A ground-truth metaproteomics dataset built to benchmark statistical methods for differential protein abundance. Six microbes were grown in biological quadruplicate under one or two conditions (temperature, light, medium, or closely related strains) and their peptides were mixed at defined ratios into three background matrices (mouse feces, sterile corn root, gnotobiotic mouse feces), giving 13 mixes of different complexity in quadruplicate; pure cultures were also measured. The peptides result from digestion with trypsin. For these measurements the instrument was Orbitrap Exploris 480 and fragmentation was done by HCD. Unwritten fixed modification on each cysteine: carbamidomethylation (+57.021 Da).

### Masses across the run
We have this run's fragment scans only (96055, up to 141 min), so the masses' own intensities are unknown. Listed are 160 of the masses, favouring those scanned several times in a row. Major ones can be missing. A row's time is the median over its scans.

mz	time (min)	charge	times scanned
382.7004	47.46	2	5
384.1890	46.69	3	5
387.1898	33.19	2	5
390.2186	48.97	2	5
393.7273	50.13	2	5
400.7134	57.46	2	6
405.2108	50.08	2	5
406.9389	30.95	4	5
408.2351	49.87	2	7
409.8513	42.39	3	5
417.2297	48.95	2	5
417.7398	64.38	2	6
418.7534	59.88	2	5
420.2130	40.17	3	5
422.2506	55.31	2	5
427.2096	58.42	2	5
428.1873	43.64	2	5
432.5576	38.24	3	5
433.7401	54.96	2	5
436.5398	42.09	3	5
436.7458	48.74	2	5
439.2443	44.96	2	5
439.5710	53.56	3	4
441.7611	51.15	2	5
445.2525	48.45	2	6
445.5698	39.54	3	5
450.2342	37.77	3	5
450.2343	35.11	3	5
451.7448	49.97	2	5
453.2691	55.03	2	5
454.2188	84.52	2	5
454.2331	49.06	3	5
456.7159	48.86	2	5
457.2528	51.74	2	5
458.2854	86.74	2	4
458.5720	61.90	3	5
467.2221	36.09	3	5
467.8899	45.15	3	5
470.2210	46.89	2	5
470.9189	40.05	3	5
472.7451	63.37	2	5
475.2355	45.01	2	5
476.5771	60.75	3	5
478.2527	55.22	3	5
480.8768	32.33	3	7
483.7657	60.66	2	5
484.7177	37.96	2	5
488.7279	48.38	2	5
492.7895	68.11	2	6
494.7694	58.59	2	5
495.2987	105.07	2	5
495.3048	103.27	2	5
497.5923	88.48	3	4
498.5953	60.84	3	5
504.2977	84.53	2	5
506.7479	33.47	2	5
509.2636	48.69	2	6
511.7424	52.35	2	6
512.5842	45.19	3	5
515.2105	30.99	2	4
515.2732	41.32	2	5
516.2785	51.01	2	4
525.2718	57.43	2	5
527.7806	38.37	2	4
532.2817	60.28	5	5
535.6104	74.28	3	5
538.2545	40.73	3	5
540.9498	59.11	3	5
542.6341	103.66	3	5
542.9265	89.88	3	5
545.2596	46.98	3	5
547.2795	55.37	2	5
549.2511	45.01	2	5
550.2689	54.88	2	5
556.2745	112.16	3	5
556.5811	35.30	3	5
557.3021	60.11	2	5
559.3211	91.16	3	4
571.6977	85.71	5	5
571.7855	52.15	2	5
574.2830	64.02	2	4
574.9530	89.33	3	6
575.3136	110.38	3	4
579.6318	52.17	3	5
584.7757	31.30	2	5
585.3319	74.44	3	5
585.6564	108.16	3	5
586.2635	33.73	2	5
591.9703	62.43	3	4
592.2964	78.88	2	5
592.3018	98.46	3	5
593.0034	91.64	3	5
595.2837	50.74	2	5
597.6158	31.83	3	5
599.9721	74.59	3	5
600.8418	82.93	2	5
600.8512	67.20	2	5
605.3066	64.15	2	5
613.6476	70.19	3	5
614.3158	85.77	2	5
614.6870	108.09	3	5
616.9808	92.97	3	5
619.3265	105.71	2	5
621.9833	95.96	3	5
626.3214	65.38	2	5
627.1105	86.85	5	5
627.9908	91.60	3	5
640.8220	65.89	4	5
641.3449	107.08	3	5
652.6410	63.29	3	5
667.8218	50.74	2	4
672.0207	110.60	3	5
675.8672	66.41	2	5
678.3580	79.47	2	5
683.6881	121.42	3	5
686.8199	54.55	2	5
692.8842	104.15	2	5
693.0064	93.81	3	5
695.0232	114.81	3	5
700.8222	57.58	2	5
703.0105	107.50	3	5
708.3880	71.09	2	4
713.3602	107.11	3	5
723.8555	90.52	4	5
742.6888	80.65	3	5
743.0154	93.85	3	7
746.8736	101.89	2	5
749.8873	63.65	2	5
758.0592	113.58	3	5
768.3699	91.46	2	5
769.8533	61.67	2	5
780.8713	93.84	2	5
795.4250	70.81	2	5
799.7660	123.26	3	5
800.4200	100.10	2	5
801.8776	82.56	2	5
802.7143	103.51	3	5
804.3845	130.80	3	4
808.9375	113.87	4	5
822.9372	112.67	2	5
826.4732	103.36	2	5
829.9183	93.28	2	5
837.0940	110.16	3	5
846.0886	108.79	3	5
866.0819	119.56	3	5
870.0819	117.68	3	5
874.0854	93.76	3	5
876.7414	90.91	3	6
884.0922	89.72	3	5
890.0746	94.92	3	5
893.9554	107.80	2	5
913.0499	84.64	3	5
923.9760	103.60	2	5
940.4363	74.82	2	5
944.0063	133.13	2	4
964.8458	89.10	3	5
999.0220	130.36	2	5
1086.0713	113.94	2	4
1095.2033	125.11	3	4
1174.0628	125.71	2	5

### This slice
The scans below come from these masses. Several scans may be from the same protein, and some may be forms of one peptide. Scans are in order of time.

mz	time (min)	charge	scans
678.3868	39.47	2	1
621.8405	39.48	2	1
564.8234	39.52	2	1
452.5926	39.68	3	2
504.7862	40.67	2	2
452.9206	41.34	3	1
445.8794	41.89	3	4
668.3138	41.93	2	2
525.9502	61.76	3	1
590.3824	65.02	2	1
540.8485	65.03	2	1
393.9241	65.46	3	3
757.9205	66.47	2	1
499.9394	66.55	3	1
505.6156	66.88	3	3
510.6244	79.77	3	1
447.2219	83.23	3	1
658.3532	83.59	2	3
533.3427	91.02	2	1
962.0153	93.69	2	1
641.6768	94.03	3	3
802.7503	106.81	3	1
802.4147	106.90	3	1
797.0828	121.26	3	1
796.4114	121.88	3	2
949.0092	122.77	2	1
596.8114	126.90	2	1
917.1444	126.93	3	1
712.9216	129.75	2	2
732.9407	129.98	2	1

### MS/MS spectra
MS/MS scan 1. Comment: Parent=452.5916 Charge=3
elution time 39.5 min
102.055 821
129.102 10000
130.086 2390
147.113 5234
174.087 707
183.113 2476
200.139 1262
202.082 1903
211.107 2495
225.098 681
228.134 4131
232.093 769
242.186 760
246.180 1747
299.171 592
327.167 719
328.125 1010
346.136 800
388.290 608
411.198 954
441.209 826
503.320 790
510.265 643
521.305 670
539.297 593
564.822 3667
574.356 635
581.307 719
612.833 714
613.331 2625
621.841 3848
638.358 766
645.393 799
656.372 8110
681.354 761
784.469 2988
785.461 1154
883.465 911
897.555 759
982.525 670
Candidate sequences:
1. INSGSIKPNQAVK [99%]
Source protein: Large ribosomal subunit assembly factor BipA (typA, Q1MAP6, Rhizobium johnstonii)
Assignments: 147.113 -> y1 +K; 246.180 -> y2 +V; 656.372 -> y6; 784.469 -> y7 +K; 897.555 -> y8 +I; 521.305 -> y10++ +GS; 564.822 -> y11++ +S; 621.841 -> y12++ +N; 228.134 -> b2 +IN; 129.102 -> y1-H2O; 130.086 -> y1-NH3; 612.833 -> y12-H2O++; 613.331 -> y12-NH3++; 211.107 -> b2-NH3; 441.209 -> b5-H2O; 200.139 -> a2; 174.087 -> int. NS-CO; 202.082 -> int. NS; 232.093 -> int. SGS; 242.186 -> int. IK; 299.171 -> int. QAV; 346.136 -> int. NSGS; 411.198 -> int. PNQA; 510.265 -> int. PNQAV

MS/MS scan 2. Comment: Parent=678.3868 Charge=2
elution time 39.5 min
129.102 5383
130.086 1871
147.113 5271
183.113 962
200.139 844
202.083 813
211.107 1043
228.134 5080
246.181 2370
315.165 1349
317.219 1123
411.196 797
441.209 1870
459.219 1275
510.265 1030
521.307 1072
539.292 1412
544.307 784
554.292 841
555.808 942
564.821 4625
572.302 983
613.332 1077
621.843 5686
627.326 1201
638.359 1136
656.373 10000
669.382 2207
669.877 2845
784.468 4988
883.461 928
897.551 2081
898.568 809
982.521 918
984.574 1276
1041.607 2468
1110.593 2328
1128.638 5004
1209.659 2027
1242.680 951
Same neutral mass as scan 1, at another charge and at about the same time. Shared peaks include that scan's y1, y2, y6, y7, y8, y10++, y11++ and y12++.
Candidate sequences:
1. INSGSIKPNQAVK [99%]
Source protein: Large ribosomal subunit assembly factor BipA (typA, Q1MAP6, Rhizobium johnstonii)
Assignments: 147.113 -> y1 +K; 246.181 -> y2 +V; 317.219 -> y3 +A; 656.373 -> y6 +PNQ; 784.468 -> y7 +K; 897.551 -> y8 +I; 1041.607 -> y10 +GS; 521.307 -> y10++; 1128.638 -> y11 +S; 564.821 -> y11++; 1242.680 -> y12 +N; 621.843 -> y12++; 228.134 -> b2 +IN; 315.165 -> b3 +S; 459.219 -> b5 +GS; 572.302 -> b6 +I; 1110.593 -> b11; 1209.659 -> b12 +V; 129.102 -> y1-H2O; 130.086 -> y1-NH3; 613.332 -> y12-NH3++; 211.107 -> b2-NH3; 441.209 -> b5-H2O; 554.292 -> b6-H2O; 200.139 -> a2; 544.307 -> a6; 669.382 -> prec-H2O++; 669.877 -> prec-NH3++; 202.083 -> int. NS; 411.196 -> int. PNQA; 510.265 -> int. PNQAV

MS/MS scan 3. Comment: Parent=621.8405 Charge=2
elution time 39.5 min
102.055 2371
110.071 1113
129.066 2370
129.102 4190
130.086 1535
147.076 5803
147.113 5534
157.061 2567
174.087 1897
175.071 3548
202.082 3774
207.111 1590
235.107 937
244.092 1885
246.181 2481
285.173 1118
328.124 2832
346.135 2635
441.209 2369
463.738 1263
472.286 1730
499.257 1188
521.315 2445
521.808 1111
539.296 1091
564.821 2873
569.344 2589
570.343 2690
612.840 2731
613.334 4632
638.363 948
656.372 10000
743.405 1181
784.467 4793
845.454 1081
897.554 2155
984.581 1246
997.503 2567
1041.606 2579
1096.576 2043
Compared with scan 1, the neutral mass is about 113.09 Da lighter. Recurring here: scan 1's y1, y2, y6, y7, y8 and y11++.
Candidate sequences:
1. NSGSIKPNQAVK [99%]
Source protein: Large ribosomal subunit assembly factor BipA (typA, Q1MAP6, Rhizobium johnstonii)
Assignments: 147.113 -> y1 +K; 246.181 -> y2 +V; 656.372 -> y6; 784.467 -> y7 +K; 897.554 -> y8 +I; 984.581 -> y9 +S; 1041.606 -> y10 +G; 564.821 -> y11++ +S; 202.082 -> b2 +NS; 346.135 -> b4 +GS; 463.738 -> b9++; 997.503 -> b10 +A; 499.257 -> b10++; 1096.576 -> b11 +V; 129.102 -> y1-H2O; 130.086 -> y1-NH3; 328.124 -> b4-H2O; 441.209 -> b5-H2O; 174.087 -> a2; 612.840 -> prec-H2O++; 613.334 -> prec-NH3++

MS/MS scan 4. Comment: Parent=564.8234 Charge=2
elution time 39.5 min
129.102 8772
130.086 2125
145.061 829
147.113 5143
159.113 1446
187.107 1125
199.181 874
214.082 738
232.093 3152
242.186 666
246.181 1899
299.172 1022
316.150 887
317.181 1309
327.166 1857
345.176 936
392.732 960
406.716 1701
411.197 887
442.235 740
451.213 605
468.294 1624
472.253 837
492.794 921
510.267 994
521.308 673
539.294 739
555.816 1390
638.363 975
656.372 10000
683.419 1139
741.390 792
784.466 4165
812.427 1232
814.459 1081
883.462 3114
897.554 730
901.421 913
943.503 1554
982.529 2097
Compared with scan 3, the neutral mass is about 114.03 Da lighter. Recurring here: scan 3's y1, y2, y6, y7 and y8. Shifted by that mass, divided by the ion's charge: scan 3's b9++ to 406.716 (b8++ here), b10 to 883.462 (b9 here), b10++ to 442.235 (b9++ here), b11 to 982.529 (b10 here).
Candidate sequences:
1. SGSIKPNQAVK [99%]
Source protein: Large ribosomal subunit assembly factor BipA (typA, Q1MAP6, Rhizobium johnstonii)
Assignments: 147.113 -> y1 +K; 246.181 -> y2 +V; 656.372 -> y6; 784.466 -> y7 +K; 392.732 -> y7++; 897.554 -> y8 +I; 492.794 -> y9++ +S; 521.308 -> y10++ +G; 145.061 -> b2 +SG; 232.093 -> b3 +S; 345.176 -> b4 +I; 812.427 -> b8; 406.716 -> b8++; 883.462 -> b9 +A; 442.235 -> b9++; 982.529 -> b10 +V; 129.102 -> y1-H2O; 130.086 -> y1-NH3; 214.082 -> b3-H2O; 327.166 -> b4-H2O; 317.181 -> a4; 555.816 -> prec-H2O++; 242.186 -> int. IK; 299.172 -> int. QAV; 411.197 -> int. PNQA; 510.267 -> int. PNQAV

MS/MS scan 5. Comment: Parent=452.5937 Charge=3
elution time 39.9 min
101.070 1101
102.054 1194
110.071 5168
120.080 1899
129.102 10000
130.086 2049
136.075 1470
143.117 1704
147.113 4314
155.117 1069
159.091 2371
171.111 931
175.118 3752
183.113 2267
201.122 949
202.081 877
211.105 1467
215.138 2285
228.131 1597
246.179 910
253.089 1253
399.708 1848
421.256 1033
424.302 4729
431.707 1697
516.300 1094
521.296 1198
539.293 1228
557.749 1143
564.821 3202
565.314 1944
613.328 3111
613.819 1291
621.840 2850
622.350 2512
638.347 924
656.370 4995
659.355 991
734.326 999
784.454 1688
The same neutral mass as scan 2, at another charge and at about the same time. Shared peaks include that scan's b2, y1, y2, y6, y7, y10++, y11++ and y12++.
Candidate sequences:
1. INSGSIKPNQAVK [99%]
Source protein: Large ribosomal subunit assembly factor BipA (typA, Q1MAP6, Rhizobium johnstonii)
Assignments: 147.113 -> y1 +K; 246.179 -> y2 +V; 656.370 -> y6; 784.454 -> y7 +K; 521.296 -> y10++ +GSI; 564.821 -> y11++ +S; 621.840 -> y12++ +N; 228.131 -> b2 +IN; 129.102 -> y1-H2O; 130.086 -> y1-NH3; 613.328 -> y12-NH3++; 211.105 -> b2-NH3; 101.070 -> Q immonium

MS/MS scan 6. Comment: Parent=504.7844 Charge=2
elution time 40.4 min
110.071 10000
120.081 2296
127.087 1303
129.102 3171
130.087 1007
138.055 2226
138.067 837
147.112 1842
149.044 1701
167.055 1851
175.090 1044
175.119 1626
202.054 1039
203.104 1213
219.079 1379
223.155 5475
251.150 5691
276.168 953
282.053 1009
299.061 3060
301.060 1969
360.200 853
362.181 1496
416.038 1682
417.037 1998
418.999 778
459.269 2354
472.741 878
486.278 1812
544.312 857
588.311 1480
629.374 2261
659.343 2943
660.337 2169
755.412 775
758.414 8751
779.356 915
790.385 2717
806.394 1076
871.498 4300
Candidate sequences:
1. HLEAVAAAAR [99%]
Source protein: LysR family transcriptional regulator (pRL120275, Q1M4I5, Rhizobium johnstonii)
Assignments: 175.119 -> y1 +R; 459.269 -> y5; 629.374 -> y7 +AV; 758.414 -> y8 +E; 871.498 -> y9 +L; 251.150 -> b2 +HL; 362.181 -> b3-H2O; 223.155 -> a2; 110.071 -> H immonium
Probable co-eluting peptide: AM[+15.9949]MAEVNAR, charge 2, m/z 504.73; its peaks: 219.079 -> b2; 360.200 -> y3; 588.311 -> y5; 659.343 -> y6; 790.385 -> y7

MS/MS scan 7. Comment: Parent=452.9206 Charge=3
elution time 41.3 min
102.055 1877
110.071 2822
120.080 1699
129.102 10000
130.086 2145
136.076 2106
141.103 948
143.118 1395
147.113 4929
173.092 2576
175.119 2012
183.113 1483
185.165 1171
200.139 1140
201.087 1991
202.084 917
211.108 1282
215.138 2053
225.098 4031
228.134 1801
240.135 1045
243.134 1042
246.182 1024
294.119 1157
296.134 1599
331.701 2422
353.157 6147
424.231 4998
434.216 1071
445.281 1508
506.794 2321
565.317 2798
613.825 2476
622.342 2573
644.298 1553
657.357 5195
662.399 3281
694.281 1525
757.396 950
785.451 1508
Against scan 5, the neutral mass is about 0.98 Da heavier. The peaks in common include scan 5's b2, y1 and y2. Moved by the same mass, divided by the ion's charge: that scan's y6 to 657.357, y7 to 785.451, y11++ to 565.317, y12++ to 622.342.
Candidate sequences:
1. INSGSIKPN[+0.9840]QAVK [95%]
Source protein: Large ribosomal subunit assembly factor BipA (typA, Q1MAP6, Rhizobium johnstonii)
Assignments: 147.113 -> y1 +K; 246.182 -> y2 +V; 445.281 -> y4 +QA; 657.357 -> y6 +PN[+0.9840]; 785.451 -> y7 +K; 565.317 -> y11++; 622.342 -> y12++ +N; 228.134 -> b2 +IN; 129.102 -> y1-H2O; 130.086 -> y1-NH3; 613.825 -> y12-NH3++; 211.108 -> b2-NH3; 200.139 -> a2

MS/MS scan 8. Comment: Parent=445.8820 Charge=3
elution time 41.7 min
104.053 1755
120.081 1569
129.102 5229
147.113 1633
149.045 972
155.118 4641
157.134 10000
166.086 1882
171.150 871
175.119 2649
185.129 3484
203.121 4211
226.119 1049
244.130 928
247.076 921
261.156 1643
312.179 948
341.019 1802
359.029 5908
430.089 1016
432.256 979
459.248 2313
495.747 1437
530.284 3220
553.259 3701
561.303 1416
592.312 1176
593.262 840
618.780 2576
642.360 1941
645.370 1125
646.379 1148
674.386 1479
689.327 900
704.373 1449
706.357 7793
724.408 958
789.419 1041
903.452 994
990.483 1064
Candidate sequences:
1. VMDSNDLEKER [90%]
Source protein: Large ribosomal subunit assembly factor BipA (typA, Q1MAP6, Rhizobium johnstonii)
Assignments: 175.119 -> y1 +R; 432.256 -> y3 +KE; 561.303 -> y4 +E; 674.386 -> y5 +L; 789.419 -> y6 +D; 903.452 -> y7 +N; 990.483 -> y8 +S; 495.747 -> y8++; 553.259 -> y9++ +D; 618.780 -> y10++ +M; 203.121 -> a2; 104.053 -> M immonium

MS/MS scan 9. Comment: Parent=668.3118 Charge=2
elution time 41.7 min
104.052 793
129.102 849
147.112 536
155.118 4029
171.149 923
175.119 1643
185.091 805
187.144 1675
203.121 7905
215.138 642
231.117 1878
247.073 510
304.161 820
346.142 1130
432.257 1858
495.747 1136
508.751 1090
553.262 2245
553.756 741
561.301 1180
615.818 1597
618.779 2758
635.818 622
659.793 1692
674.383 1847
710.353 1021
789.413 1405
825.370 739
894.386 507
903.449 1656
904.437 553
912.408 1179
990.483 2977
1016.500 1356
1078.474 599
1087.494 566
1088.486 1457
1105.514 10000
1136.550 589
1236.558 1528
Same neutral mass as scan 8, at another charge and at about the same time. Recurring here: that scan's y4, y5, y6, y7, y8, y8++, y9++ and y10++.
Candidate sequences:
1. VMDSNDLEKER [99%]
Source protein: Large ribosomal subunit assembly factor BipA (typA, Q1MAP6, Rhizobium johnstonii)
Assignments: 175.119 -> y1 +R; 304.161 -> y2 +E; 432.257 -> y3 +K; 561.301 -> y4 +E; 674.383 -> y5 +L; 789.413 -> y6 +D; 903.449 -> y7 +N; 990.483 -> y8 +S; 495.747 -> y8++; 1105.514 -> y9 +D; 553.262 -> y9++; 1236.558 -> y10 +M; 618.779 -> y10++; 231.117 -> b2 +VM; 346.142 -> b3 +D; 1087.494 -> y9-H2O; 1088.486 -> y9-NH3; 203.121 -> a2; 659.793 -> prec-NH3++; 247.073 -> int. MD; 104.052 -> M immonium

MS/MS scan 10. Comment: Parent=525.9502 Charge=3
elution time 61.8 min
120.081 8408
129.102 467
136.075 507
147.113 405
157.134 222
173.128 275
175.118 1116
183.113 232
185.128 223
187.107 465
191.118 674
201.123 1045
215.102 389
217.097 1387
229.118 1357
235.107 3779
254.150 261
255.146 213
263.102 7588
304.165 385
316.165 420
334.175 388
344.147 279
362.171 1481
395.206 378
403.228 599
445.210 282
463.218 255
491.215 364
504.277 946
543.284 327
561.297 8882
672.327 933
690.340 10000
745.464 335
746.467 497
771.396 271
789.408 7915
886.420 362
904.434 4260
Candidate sequences:
1. LSALAETGWTKPSSK [15%]
2. ISALAETGWTKPSSK [15%]
3. something unlisted [70%]
Source protein: beta-N-acetylhexosaminidase (pRL110511, Q1M5M5, Rhizobium johnstonii), if the peptide is right
Assignments, taking the likeliest candidate: 147.113 -> y1 +K; 201.123 -> b2 +LS; 129.102 -> y1-H2O; 183.113 -> b2-H2O; 254.150 -> b3-H2O; 173.128 -> a2
Probable co-eluting peptide: FDVEGTVER, charge 2, m/z 526.26; its peaks: 175.118 -> y1; 263.102 -> b2; 362.171 -> b3; 403.228 -> y3; 491.215 -> b4; 504.277 -> y4; 561.297 -> y5; 690.340 -> y6; 789.408 -> y7; 904.434 -> y8

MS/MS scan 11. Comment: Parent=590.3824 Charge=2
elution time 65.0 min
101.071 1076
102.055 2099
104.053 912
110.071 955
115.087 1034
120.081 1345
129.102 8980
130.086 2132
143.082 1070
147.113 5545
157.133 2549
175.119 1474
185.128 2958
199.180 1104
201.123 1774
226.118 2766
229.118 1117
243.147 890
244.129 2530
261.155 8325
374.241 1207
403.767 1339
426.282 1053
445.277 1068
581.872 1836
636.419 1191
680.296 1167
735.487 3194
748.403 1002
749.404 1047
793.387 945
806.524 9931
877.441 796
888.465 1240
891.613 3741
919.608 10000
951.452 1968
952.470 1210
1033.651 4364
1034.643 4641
Candidate sequences:
1. VGLRPIVAINK [99%]
Source protein: Large ribosomal subunit assembly factor BipA (typA, Q1MAP6, Rhizobium johnstonii)
Assignments: 147.113 -> y1 +K; 261.155 -> y2 +N; 374.241 -> y3 +I; 445.277 -> y4 +A; 426.282 -> b4; 636.419 -> b6 +PI; 735.487 -> b7 +V; 806.524 -> b8 +A; 403.767 -> b8++; 919.608 -> b9 +I; 1033.651 -> b10 +N; 130.086 -> y1-NH3; 243.147 -> y2-H2O; 244.129 -> y2-NH3; 129.102 -> a2; 891.613 -> a9; 581.872 -> prec-NH3++; 157.133 -> int. AI-CO; 185.128 -> int. AI

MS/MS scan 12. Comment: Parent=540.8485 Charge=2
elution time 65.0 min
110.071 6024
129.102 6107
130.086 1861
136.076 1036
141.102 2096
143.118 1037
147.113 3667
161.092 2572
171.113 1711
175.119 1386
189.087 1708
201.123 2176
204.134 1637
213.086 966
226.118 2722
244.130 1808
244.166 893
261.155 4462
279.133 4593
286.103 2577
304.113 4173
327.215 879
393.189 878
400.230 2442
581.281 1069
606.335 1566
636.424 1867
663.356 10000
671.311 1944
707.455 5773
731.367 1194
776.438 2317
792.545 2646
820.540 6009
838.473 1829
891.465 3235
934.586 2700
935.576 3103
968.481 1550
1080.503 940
Compared with scan 11, this peptide measures about 99.07 Da lighter. The peaks in common include that scan's y1 and y2. Shifted by that mass: scan 11's b4 to 327.215 (b3 here), b7 to 636.424 (b6 here), b8 to 707.455 (b7 here), b9 to 820.540 (b8 here), b10 to 934.586 (b9 here).
Candidate sequences:
1. GLRPIVAINK [99%]
Source protein: Large ribosomal subunit assembly factor BipA (typA, Q1MAP6, Rhizobium johnstonii)
Assignments: 147.113 -> y1 +K; 261.155 -> y2 +N; 171.113 -> b2 +GL; 327.215 -> b3 +R; 636.424 -> b6 +PIV; 707.455 -> b7 +A; 820.540 -> b8 +I; 934.586 -> b9 +N; 129.102 -> y1-H2O; 130.086 -> y1-NH3; 244.130 -> y2-NH3; 143.118 -> a2; 792.545 -> a8

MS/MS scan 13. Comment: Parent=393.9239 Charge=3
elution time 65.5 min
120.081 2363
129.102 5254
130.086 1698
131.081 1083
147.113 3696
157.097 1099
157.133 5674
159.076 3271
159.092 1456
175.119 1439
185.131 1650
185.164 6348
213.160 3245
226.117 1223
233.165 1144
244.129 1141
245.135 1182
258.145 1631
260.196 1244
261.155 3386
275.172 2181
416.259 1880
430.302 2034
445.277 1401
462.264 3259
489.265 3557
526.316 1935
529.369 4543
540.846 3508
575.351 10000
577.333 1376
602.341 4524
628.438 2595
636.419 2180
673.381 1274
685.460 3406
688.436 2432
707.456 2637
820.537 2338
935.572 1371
Same neutral mass as scan 11, in a different charge state and at about the same time. Shared peaks include scan 11's b6, y1, y2 and y4.
Candidate sequences:
1. VGLRPIVAINK [99%]
Source protein: Large ribosomal subunit assembly factor BipA (typA, Q1MAP6, Rhizobium johnstonii)
Assignments: 147.113 -> y1 +K; 261.155 -> y2 +N; 131.081 -> y2++; 445.277 -> y4 +AI; 540.846 -> y10++; 157.097 -> b2 +VG; 636.419 -> b6; 130.086 -> y1-NH3; 244.129 -> y2-NH3; 129.102 -> a2

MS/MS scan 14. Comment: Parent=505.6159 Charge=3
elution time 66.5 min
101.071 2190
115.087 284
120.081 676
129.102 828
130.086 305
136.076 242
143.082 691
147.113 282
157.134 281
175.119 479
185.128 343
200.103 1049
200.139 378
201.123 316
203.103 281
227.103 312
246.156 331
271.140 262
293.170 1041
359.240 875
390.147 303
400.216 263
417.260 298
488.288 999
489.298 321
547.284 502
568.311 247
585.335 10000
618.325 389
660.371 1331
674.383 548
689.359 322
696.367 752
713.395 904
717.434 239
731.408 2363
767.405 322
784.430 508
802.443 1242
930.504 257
Candidate sequences:
1. AKEAFLAAQPELAR [99%]
Source protein: Small ribosomal subunit protein bS20 (rpsT, Q1MMD7, Rhizobium johnstonii)
Assignments: 175.119 -> y1 +R; 246.156 -> y2 +A; 359.240 -> y3 +L; 585.335 -> y5 +PE; 293.170 -> y5++; 713.395 -> y6 +Q; 784.430 -> y7 +A; 200.139 -> b2 +AK; 400.216 -> b4 +EA; 547.284 -> b5 +F; 660.371 -> b6 +L; 731.408 -> b7 +A; 802.443 -> b8 +A; 930.504 -> b9 +Q; 568.311 -> y5-NH3; 696.367 -> y6-NH3; 767.405 -> y7-NH3; 115.087 -> int. AA-CO; 143.082 -> int. AA; 157.134 -> int. LA-CO; 185.128 -> int. LA; 200.103 -> int. AQ; 227.103 -> int. PE; 271.140 -> int. AAQ; 101.071 -> Q immonium; 120.081 -> F immonium

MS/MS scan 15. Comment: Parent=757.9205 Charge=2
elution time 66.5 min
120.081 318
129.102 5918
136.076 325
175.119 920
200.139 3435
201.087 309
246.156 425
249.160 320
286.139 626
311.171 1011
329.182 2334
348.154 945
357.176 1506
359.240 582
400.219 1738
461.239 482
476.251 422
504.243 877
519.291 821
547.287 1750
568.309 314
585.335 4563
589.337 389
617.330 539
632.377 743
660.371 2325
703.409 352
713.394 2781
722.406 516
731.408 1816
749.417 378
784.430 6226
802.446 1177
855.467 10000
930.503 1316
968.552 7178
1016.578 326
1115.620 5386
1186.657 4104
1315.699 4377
The same neutral mass as scan 14, in a different charge state and at about the same time. Shared peaks include that scan's b8, b9, y1, y2, y3, y5, y6 and y7.
Candidate sequences:
1. AKEAFLAAQPELAR [99%]
Source protein: Small ribosomal subunit protein bS20 (rpsT, Q1MMD7, Rhizobium johnstonii)
Assignments: 175.119 -> y1 +R; 246.156 -> y2 +A; 359.240 -> y3 +L; 585.335 -> y5 +PE; 713.394 -> y6 +Q; 784.430 -> y7 +A; 855.467 -> y8 +A; 968.552 -> y9 +L; 1115.620 -> y10 +F; 1186.657 -> y11 +A; 1315.699 -> y12 +E; 722.406 -> y13++ +K; 200.139 -> b2 +AK; 329.182 -> b3 +E; 400.219 -> b4 +A; 547.287 -> b5 +F; 660.371 -> b6 +L; 731.408 -> b7 +A; 802.446 -> b8 +A; 930.503 -> b9 +Q; 568.309 -> y5-NH3; 311.171 -> b3-H2O; 519.291 -> a5; 632.377 -> a6; 703.409 -> a7; 201.087 -> int. EA; 348.154 -> int. EAF; 461.239 -> int. EAFL; 476.251 -> int. KEAF; 120.081 -> F immonium

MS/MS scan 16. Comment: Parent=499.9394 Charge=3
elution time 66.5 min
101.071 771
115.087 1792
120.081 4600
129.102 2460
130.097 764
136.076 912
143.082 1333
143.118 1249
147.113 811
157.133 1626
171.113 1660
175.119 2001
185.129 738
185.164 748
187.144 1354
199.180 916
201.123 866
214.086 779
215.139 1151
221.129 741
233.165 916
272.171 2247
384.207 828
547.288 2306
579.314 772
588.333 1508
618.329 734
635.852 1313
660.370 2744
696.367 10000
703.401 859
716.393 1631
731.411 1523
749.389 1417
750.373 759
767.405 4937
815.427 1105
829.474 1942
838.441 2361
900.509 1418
Candidate sequences:
1. AKEAFLAAQ[-17.0265]PELAR [35%]
2. something unlisted [65%]
Source protein: Small ribosomal subunit protein bS20 (rpsT, Q1MMD7, Rhizobium johnstonii), if the peptide is right
Assignments: 175.119 -> y1 +R; 696.367 -> y6; 767.405 -> y7 +A; 384.207 -> y7++; 838.441 -> y8 +A; 547.288 -> b5; 660.370 -> b6 +L; 731.411 -> b7 +A; 749.389 -> y7-H2O; 750.373 -> y7-NH3; 115.087 -> int. AA-CO; 143.082 -> int. AA; 157.133 -> int. LA-CO; 185.129 -> int. LA; 120.081 -> F immonium

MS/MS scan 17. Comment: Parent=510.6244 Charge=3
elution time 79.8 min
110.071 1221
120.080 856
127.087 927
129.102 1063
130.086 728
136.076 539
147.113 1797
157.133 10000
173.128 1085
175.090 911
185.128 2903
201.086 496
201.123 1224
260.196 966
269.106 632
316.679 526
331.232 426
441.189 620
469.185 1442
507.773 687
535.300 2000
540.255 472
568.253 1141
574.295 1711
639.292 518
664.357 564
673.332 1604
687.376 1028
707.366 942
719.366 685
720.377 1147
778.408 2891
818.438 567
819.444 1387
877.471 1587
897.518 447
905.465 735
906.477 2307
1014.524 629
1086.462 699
Candidate sequences:
1. GHGLAVPPLLGSSPAR picked at isotope +1 [80%]
2. something unlisted [20%]
Source protein: beta-N-acetylhexosaminidase (pRL110511, Q1M5M5, Rhizobium johnstonii), if the peptide is right
Assignments: 574.295 -> y6; 687.376 -> y7 +L; 897.518 -> y9 +PL; 535.300 -> b6; 316.679 -> b7++ +P; 110.071 -> H immonium

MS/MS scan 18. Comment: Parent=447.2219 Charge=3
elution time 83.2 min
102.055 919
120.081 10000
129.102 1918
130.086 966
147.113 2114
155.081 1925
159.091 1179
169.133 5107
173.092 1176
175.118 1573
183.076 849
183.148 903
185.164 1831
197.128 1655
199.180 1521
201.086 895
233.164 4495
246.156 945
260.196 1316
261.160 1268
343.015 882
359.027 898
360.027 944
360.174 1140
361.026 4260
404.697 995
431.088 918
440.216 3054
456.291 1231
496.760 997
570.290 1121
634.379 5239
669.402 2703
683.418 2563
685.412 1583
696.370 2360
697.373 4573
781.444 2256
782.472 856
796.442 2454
Candidate sequences:
1. EAFLAAQPELAR with an aluminium ion in place of three protons (+23.958 Da); the site is not settled [90%]
Source protein: Small ribosomal subunit protein bS20 (rpsT, Q1MMD7, Rhizobium johnstonii)
Assignments: 175.118 -> y1 +R; 246.156 -> y2 +A; 404.697 -> y7++; 440.216 -> y8++ +A; 496.760 -> y9++ +L; 570.290 -> y10++ +F; 201.086 -> b2 +EA; 360.174 -> y6-H2O++; 183.076 -> b2-H2O; 102.055 -> a1; 173.092 -> a2; 120.081 -> F immonium

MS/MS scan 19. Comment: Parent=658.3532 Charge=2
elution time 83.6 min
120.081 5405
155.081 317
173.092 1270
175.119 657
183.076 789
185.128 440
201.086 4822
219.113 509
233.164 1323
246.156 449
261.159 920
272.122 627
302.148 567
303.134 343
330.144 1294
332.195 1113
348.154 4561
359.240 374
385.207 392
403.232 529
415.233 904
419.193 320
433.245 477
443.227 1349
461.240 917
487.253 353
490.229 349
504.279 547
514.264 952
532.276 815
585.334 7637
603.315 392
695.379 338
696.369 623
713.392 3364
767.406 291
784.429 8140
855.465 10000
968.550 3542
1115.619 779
Against scan 18, the neutral mass is about 23.95 Da lighter. Shared peaks include that scan's b2, y1 and y2.
Candidate sequences:
1. EAFLAAQPELAR [99%]
Source protein: Small ribosomal subunit protein bS20 (rpsT, Q1MMD7, Rhizobium johnstonii)
Assignments: 175.119 -> y1 +R; 246.156 -> y2 +A; 359.240 -> y3 +L; 585.334 -> y5 +PE; 713.392 -> y6 +Q; 784.429 -> y7 +A; 855.465 -> y8 +A; 968.550 -> y9 +L; 1115.619 -> y10 +F; 201.086 -> b2 +EA; 348.154 -> b3 +F; 461.240 -> b4 +L; 532.276 -> b5 +A; 603.315 -> b6 +A; 695.379 -> y6-H2O; 696.369 -> y6-NH3; 767.406 -> y7-NH3; 183.076 -> b2-H2O; 330.144 -> b3-H2O; 443.227 -> b4-H2O; 514.264 -> b5-H2O; 173.092 -> a2; 433.245 -> a4; 504.279 -> a5; 185.128 -> int. LA; 219.113 -> int. AF; 233.164 -> int. FL-CO; 261.159 -> int. FL; 332.195 -> int. AFL; 403.232 -> int. AFLA; 120.081 -> F immonium

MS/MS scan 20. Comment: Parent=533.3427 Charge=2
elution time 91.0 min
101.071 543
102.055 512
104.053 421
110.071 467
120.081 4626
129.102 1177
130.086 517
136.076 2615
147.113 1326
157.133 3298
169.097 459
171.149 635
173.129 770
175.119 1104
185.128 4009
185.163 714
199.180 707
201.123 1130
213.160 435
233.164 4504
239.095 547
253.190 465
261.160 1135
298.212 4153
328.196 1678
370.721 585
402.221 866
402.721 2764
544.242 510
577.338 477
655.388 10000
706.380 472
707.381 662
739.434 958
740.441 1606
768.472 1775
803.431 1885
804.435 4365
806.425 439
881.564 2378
Candidate sequences:
1. AILLPQALAR [90%]
Source protein: LysR family transcriptional regulator (pRL120275, Q1M4I5, Rhizobium johnstonii)
Assignments: 175.119 -> y1 +R; 655.388 -> y6; 328.196 -> y6++; 768.472 -> y7 +L; 881.564 -> y8 +L; 185.128 -> b2 +AI; 298.212 -> b3 +L; 157.133 -> a2; 101.071 -> Q immonium

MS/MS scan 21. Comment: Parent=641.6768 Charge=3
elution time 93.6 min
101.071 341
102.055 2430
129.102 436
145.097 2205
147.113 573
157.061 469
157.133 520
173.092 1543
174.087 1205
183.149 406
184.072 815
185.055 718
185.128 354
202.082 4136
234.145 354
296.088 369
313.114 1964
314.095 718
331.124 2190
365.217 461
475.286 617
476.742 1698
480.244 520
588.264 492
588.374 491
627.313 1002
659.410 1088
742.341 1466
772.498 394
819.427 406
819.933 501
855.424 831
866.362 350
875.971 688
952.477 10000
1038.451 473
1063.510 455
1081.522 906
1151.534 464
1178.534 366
Candidate sequences:
1. TAIDEAHQGDIIAIAGLSK [99%]
Source protein: Large ribosomal subunit assembly factor BipA (typA, Q1MAP6, Rhizobium johnstonii)
Assignments: 147.113 -> y1 +K; 234.145 -> y2 +S; 475.286 -> y5 +AGL; 588.374 -> y6 +I; 659.410 -> y7 +A; 772.498 -> y8 +I; 819.427 -> y16++; 875.971 -> y17++ +I; 173.092 -> b2 +TA; 1038.451 -> b10; 1151.534 -> b11 +I; 129.102 -> y1-H2O; 145.097 -> a2; 101.071 -> Q immonium; 102.055 -> E immonium; 819.933 -> y16++ iso1
Probable co-eluting peptide: NSEPLDFDFAK, charge 2, m/z 641.80; its peaks: 202.082 -> b2; 331.124 -> b3; 365.217 -> y3; 480.244 -> y4; 627.313 -> y5; 742.341 -> y6; 855.424 -> y7; 952.477 -> y8; 1081.522 -> y9

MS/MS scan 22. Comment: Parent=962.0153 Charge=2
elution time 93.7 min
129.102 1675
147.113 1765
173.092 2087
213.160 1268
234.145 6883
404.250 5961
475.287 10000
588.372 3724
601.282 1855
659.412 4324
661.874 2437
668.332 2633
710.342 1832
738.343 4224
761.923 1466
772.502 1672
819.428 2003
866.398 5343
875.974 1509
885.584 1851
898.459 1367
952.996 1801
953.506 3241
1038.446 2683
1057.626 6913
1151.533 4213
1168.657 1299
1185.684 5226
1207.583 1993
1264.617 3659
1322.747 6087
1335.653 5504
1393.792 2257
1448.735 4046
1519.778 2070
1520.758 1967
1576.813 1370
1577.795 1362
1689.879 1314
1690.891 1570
Same neutral mass as scan 21, at another charge and at about the same time. The peaks in common include that scan's b11, y1, y2, y5, y6, y7, y16++ and y17++.
Candidate sequences:
1. TAIDEAHQGDIIAIAGLSK [99%]
Source protein: Large ribosomal subunit assembly factor BipA (typA, Q1MAP6, Rhizobium johnstonii)
Assignments: 147.113 -> y1 +K; 234.145 -> y2 +S; 404.250 -> y4 +GL; 475.287 -> y5 +A; 588.372 -> y6 +I; 659.412 -> y7 +A; 885.584 -> y9 +II; 1057.626 -> y11 +GD; 1185.684 -> y12 +Q; 1322.747 -> y13 +H; 661.874 -> y13++; 1393.792 -> y14 +A; 819.428 -> y16++ +DE; 875.974 -> y17++ +I; 173.092 -> b2 +TA; 601.282 -> b6; 738.343 -> b7 +H; 866.398 -> b8 +Q; 1038.446 -> b10 +GD; 1151.533 -> b11 +I; 1264.617 -> b12 +I; 1335.653 -> b13 +A; 668.332 -> b13++; 1448.735 -> b14 +I; 1519.778 -> b15 +A; 1689.879 -> b17 +GL; 129.102 -> y1-H2O; 1168.657 -> y12-NH3; 710.342 -> a7; 953.506 -> prec-NH3++; 1690.891 -> b17 iso1

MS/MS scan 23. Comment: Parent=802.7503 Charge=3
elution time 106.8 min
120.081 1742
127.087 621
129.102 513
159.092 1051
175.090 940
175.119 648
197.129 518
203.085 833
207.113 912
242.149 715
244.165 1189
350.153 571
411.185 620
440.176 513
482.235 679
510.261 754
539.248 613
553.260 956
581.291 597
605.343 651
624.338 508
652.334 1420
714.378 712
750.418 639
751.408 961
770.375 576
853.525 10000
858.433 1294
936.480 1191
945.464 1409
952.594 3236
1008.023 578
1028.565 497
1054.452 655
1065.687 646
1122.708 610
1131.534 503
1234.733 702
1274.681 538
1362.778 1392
Candidate sequences:
1. TIHLGADEVPLGAWSGSPEALER picked at isotope +1 [90%]
Source protein: beta-N-acetylhexosaminidase (pRL110511, Q1M5M5, Rhizobium johnstonii)
Assignments: 175.119 -> y1 +R; 714.378 -> y6; 858.433 -> y8 +GS; 945.464 -> y9 +S; 1131.534 -> y10 +W; 936.480 -> b9; 1274.681 -> b13; 197.129 -> b2-H2O; 159.092 -> W immonium

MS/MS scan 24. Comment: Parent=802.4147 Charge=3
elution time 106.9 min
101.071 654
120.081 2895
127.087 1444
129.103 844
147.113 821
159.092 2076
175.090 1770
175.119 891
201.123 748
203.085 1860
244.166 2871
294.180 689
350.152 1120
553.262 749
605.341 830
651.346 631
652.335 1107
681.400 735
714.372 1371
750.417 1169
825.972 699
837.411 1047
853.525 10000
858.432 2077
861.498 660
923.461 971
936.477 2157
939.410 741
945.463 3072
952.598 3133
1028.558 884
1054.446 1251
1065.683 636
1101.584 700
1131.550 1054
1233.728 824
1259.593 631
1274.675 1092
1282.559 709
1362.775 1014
Candidate sequences:
1. TIHLGADEVPLGAWSGSPEALER [90%]
Source protein: beta-N-acetylhexosaminidase (pRL110511, Q1M5M5, Rhizobium johnstonii)
Assignments: 175.119 -> y1 +R; 714.372 -> y6; 858.432 -> y8 +GS; 945.463 -> y9 +S; 1131.550 -> y10 +W; 1259.593 -> y12 +GA; 837.411 -> b8; 936.477 -> b9 +V; 1274.675 -> b13; 159.092 -> W immonium

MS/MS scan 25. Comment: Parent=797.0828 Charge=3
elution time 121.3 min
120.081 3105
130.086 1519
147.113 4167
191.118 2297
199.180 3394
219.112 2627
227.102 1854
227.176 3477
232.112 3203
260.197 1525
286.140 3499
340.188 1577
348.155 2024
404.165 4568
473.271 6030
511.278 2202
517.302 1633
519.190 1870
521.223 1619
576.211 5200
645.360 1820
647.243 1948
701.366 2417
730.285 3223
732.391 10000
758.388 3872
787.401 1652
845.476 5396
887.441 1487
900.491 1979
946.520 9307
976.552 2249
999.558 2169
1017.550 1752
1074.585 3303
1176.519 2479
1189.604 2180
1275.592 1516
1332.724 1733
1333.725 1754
Candidate sequences:
1. ILSMVDGAIVLVDSSEGPMPQTK picked at isotope +2 [99%]
Source protein: Large ribosomal subunit assembly factor BipA (typA, Q1MAP6, Rhizobium johnstonii)
Assignments: 147.113 -> y1 +K; 473.271 -> y4 +PQT; 701.366 -> y6 +PM; 758.388 -> y7 +G; 887.441 -> y8 +E; 1176.519 -> y11 +DSS; 1275.592 -> y12 +V; 227.176 -> b2 +IL; 787.401 -> b8; 900.491 -> b9 +I; 999.558 -> b10 +V; 130.086 -> y1-NH3; 199.180 -> a2

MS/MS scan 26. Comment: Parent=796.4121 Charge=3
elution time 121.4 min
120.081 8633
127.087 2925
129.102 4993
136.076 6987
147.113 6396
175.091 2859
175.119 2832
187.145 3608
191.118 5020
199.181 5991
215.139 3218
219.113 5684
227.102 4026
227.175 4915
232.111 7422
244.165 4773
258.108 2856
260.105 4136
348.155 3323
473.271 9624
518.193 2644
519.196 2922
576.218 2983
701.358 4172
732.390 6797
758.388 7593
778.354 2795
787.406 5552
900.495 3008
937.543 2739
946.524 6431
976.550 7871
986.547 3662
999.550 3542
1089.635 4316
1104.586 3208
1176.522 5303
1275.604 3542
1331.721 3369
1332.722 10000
Candidate sequences:
1. ILSMVDGAIVLVDSSEGPMPQTK [90%]
Source protein: Large ribosomal subunit assembly factor BipA (typA, Q1MAP6, Rhizobium johnstonii)
Assignments: 147.113 -> y1 +K; 473.271 -> y4 +PQT; 701.358 -> y6 +PM; 758.388 -> y7 +G; 1176.522 -> y11; 1275.604 -> y12 +V; 227.175 -> b2 +IL; 787.406 -> b8; 900.495 -> b9 +I; 999.550 -> b10 +V; 129.102 -> y1-H2O; 199.181 -> a2

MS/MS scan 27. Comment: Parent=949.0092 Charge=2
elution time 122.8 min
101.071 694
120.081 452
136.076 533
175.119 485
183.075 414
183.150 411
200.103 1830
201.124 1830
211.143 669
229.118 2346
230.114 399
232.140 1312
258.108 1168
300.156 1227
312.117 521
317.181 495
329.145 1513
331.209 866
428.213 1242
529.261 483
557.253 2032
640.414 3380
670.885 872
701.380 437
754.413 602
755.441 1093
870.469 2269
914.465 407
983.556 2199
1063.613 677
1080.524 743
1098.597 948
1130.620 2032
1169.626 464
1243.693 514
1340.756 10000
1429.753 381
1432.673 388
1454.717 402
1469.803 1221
Candidate sequences:
1. DIAQEPLFIDDPVIVGR [99%]
Source protein: LysR family transcriptional regulator (pRL120275, Q1M4I5, Rhizobium johnstonii)
Assignments: 175.119 -> y1 +R; 232.140 -> y2 +G; 331.209 -> y3 +V; 640.414 -> y6 +PVI; 755.441 -> y7 +D; 870.469 -> y8 +D; 983.556 -> y9 +I; 1130.620 -> y10 +F; 1243.693 -> y11 +L; 1340.756 -> y12 +P; 670.885 -> y12++; 1469.803 -> y13 +E; 229.118 -> b2 +DI; 300.156 -> b3 +A; 428.213 -> b4 +Q; 557.253 -> b5 +E; 914.465 -> b8 +PLF; 201.124 -> a2; 529.261 -> a5; 183.150 -> int. PL-CO; 200.103 -> int. AQ; 211.143 -> int. PL; 230.114 -> int. QE-CO; 258.108 -> int. QE; 329.145 -> int. AQE; 101.071 -> Q immonium; 120.081 -> F immonium

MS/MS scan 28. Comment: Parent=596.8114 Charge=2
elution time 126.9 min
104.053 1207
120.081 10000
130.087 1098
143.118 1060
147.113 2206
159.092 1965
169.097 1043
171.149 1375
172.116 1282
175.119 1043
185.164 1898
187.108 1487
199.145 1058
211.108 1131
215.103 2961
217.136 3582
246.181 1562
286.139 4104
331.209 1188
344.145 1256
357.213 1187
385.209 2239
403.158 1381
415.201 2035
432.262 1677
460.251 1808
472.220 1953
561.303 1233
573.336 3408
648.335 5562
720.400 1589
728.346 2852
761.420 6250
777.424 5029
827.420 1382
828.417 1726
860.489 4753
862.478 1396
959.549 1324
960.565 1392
Candidate sequences: unassigned
Some peaks fit a peptide that may have been co-isolated: VDAVIDDVVVLSEWVK, charge 3, m/z 595.99; its peaks: 147.113 -> y1; 215.103 -> b2; 246.181 -> y2; 286.139 -> b3; 385.209 -> b4; 432.262 -> y3; 561.303 -> y4; 648.335 -> y5; 728.346 -> b7; 761.420 -> y6; 827.420 -> b8; 860.489 -> y7

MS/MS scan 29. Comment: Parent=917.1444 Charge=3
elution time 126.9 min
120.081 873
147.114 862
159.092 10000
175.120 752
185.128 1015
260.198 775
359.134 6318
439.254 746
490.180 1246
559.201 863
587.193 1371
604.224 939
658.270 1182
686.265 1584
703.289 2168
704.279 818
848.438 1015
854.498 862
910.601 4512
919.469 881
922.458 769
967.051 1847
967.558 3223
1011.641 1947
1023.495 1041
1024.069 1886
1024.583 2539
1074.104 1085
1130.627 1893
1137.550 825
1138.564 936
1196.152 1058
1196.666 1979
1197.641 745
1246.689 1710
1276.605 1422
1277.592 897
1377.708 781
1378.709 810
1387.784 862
Candidate sequences:
1. DGWMNVNPEGPKDQGLTPLLDLVLK [90%]
Source protein: Large ribosomal subunit assembly factor BipA (typA, Q1MAP6, Rhizobium johnstonii)
Assignments: 147.114 -> y1 +K; 260.198 -> y2 +L; 910.601 -> y8; 1011.641 -> y9 +T; 967.051 -> y18++; 1024.069 -> y19++ +N; 1130.627 -> y21++ +NV; 1196.152 -> y22++ +M; 359.134 -> b3 +DGW; 490.180 -> b4 +M; 604.224 -> b5 +N; 703.289 -> b6 +V; 587.193 -> b5-NH3; 686.265 -> b6-NH3; 439.254 -> int. PLLD; 159.092 -> W immonium; 967.558 -> y18++ iso1

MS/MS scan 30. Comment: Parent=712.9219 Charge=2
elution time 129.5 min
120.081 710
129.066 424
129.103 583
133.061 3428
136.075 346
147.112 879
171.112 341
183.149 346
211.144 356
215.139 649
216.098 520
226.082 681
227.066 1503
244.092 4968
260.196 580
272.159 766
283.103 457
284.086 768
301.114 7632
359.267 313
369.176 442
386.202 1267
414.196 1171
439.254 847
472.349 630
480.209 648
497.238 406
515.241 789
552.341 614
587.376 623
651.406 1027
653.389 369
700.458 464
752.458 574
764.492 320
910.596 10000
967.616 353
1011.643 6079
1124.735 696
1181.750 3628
Against scan 29, the neutral mass is about 1324.58 Da lighter. The peaks in common include scan 29's y1, y2, y8 and y9.
Candidate sequences:
1. DQGLTPLLDLVLK [99%]
Source protein: Large ribosomal subunit assembly factor BipA (typA, Q1MAP6, Rhizobium johnstonii)
Assignments: 147.112 -> y1 +K; 260.196 -> y2 +L; 359.267 -> y3 +V; 472.349 -> y4 +L; 587.376 -> y5 +D; 700.458 -> y6 +L; 910.596 -> y8 +PL; 1011.643 -> y9 +T; 1124.735 -> y10 +L; 1181.750 -> y11 +G; 244.092 -> b2 +DQ; 301.114 -> b3 +G; 414.196 -> b4 +L; 515.241 -> b5 +T; 129.103 -> y1-H2O; 226.082 -> b2-H2O; 227.066 -> b2-NH3; 283.103 -> b3-H2O; 284.086 -> b3-NH3; 497.238 -> b5-H2O; 216.098 -> a2; 386.202 -> a4; 171.112 -> int. GL; 183.149 -> int. PL-CO; 211.144 -> int. PL; 215.139 -> int. LT; 272.159 -> int. GLT; 439.254 -> int. PLLD; 552.341 -> int. PLLDL; 651.406 -> int. PLLDLV

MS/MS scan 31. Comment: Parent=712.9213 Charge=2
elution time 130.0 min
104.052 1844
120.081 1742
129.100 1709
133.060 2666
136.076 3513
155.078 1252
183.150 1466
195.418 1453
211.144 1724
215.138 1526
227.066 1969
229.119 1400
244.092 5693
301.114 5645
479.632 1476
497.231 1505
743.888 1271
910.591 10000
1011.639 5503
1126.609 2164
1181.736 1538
Same precursor as scan 30 and at about the same time. Shared peaks include scan 30's b2, b3, y8, y9 and y11.
Candidate sequences:
1. DQGLTPLLDLVLK [90%]
Source protein: Large ribosomal subunit assembly factor BipA (typA, Q1MAP6, Rhizobium johnstonii)
Assignments: 910.591 -> y8; 1011.639 -> y9 +T; 1181.736 -> y11 +GL; 244.092 -> b2 +DQ; 301.114 -> b3 +G; 129.100 -> y1-H2O; 227.066 -> b2-NH3; 497.231 -> b5-H2O; 183.150 -> int. PL-CO; 211.144 -> int. PL; 215.138 -> int. LT; 229.119 -> int. LD

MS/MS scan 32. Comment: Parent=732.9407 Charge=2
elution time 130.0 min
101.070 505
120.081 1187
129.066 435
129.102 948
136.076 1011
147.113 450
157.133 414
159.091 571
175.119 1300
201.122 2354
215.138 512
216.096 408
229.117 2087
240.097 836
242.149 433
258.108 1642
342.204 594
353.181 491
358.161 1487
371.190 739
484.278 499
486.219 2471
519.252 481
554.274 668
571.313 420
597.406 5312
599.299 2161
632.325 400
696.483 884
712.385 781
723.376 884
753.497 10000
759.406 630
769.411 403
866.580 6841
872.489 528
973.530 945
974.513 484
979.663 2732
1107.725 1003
Candidate sequences:
1. DLEQLLGVPLLVR [99%]
Source protein: LysR family transcriptional regulator (pRL120275, Q1M4I5, Rhizobium johnstonii)
Assignments: 175.119 -> y1 +R; 597.406 -> y5; 696.483 -> y6 +V; 753.497 -> y7 +G; 866.580 -> y8 +L; 979.663 -> y9 +L; 1107.725 -> y10 +Q; 229.117 -> b2 +DL; 358.161 -> b3 +E; 486.219 -> b4 +Q; 599.299 -> b5 +L; 712.385 -> b6 +L; 769.411 -> b7 +G; 201.122 -> a2; 240.097 -> int. EQ-H2O; 242.149 -> int. QL; 258.108 -> int. EQ; 353.181 -> int. LEQ-H2O; 371.190 -> int. LEQ; 484.278 -> int. LEQL; 101.070 -> Q immonium

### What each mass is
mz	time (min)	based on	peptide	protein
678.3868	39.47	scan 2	INSGSIKPNQAVK	typA
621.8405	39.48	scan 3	NSGSIKPNQAVK	typA
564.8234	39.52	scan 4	SGSIKPNQAVK	typA
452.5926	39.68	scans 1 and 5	INSGSIKPNQAVK	typA
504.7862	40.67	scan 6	HLEAVAAAAR	LysR family transcriptional regulator (Q1M4I5)
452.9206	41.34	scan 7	INSGSIKPN[+0.9840]QAVK	typA
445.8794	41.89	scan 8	VMDSNDLEKER	typA
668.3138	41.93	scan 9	VMDSNDLEKER	typA
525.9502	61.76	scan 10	LSALAETGWTKPSSK (only a guess)	beta-N-acetylhexosaminidase (Q1M5M5), if the peptide is right
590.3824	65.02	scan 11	VGLRPIVAINK	typA
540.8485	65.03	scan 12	GLRPIVAINK	typA
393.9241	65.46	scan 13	VGLRPIVAINK	typA
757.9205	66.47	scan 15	AKEAFLAAQPELAR	rpsT
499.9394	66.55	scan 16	AKEAFLAAQ[-17.0265]PELAR (only a guess)	rpsT, if the peptide is right
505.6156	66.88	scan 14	AKEAFLAAQPELAR	rpsT
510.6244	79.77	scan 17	GHGLAVPPLLGSSPAR picked at isotope +1 (uncertain)	beta-N-acetylhexosaminidase (Q1M5M5), if the peptide is right
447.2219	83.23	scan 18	EAFLAAQPELAR + an aluminium ion in place of three protons (+23.958 Da) (site open)	rpsT
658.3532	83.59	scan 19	EAFLAAQPELAR	rpsT
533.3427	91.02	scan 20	AILLPQALAR	LysR family transcriptional regulator (Q1M4I5)
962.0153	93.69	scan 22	TAIDEAHQGDIIAIAGLSK	typA
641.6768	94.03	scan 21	TAIDEAHQGDIIAIAGLSK	typA
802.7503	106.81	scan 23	TIHLGADEVPLGAWSGSPEALER picked at isotope +1	beta-N-acetylhexosaminidase (Q1M5M5)
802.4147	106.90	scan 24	TIHLGADEVPLGAWSGSPEALER	beta-N-acetylhexosaminidase (Q1M5M5)
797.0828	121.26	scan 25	ILSMVDGAIVLVDSSEGPMPQTK picked at isotope +2	typA
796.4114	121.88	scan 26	ILSMVDGAIVLVDSSEGPMPQTK	typA
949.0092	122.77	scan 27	DIAQEPLFIDDPVIVGR	LysR family transcriptional regulator (Q1M4I5)
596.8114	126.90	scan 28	unlabelled	-
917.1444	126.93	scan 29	DGWMNVNPEGPKDQGLTPLLDLVLK	typA
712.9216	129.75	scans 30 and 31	DQGLTPLLDLVLK	typA
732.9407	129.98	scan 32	DLEQLLGVPLLVR	LysR family transcriptional regulator (Q1M4I5)

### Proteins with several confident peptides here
- Scans 1, 2, 3, 4, 5, 7, 8, 9, 11, 12, 13, 21, 22, 25, 26, 29, 30 and 31: 10 peptides of Large ribosomal subunit assembly factor BipA (typA, Q1MAP6, Rhizobium johnstonii). These scans cover residues 40-50, 86-108, 117-127, 167-191, 224-236 and 262-280 of its 606 residues.
- Scans 6, 20, 27 and 32: 4 peptides of LysR family transcriptional regulator (pRL120275, Q1M4I5, Rhizobium johnstonii). These scans cover residues 11-20, 141-153, 206-215 and 259-275 of its 416 residues.
- Scans 14, 15, 18 and 19: 2 peptides of Small ribosomal subunit protein bS20 (rpsT, Q1MMD7, Rhizobium johnstonii). These scans cover residues 47-60 of its 92 residues. Scan 16 may belong here too.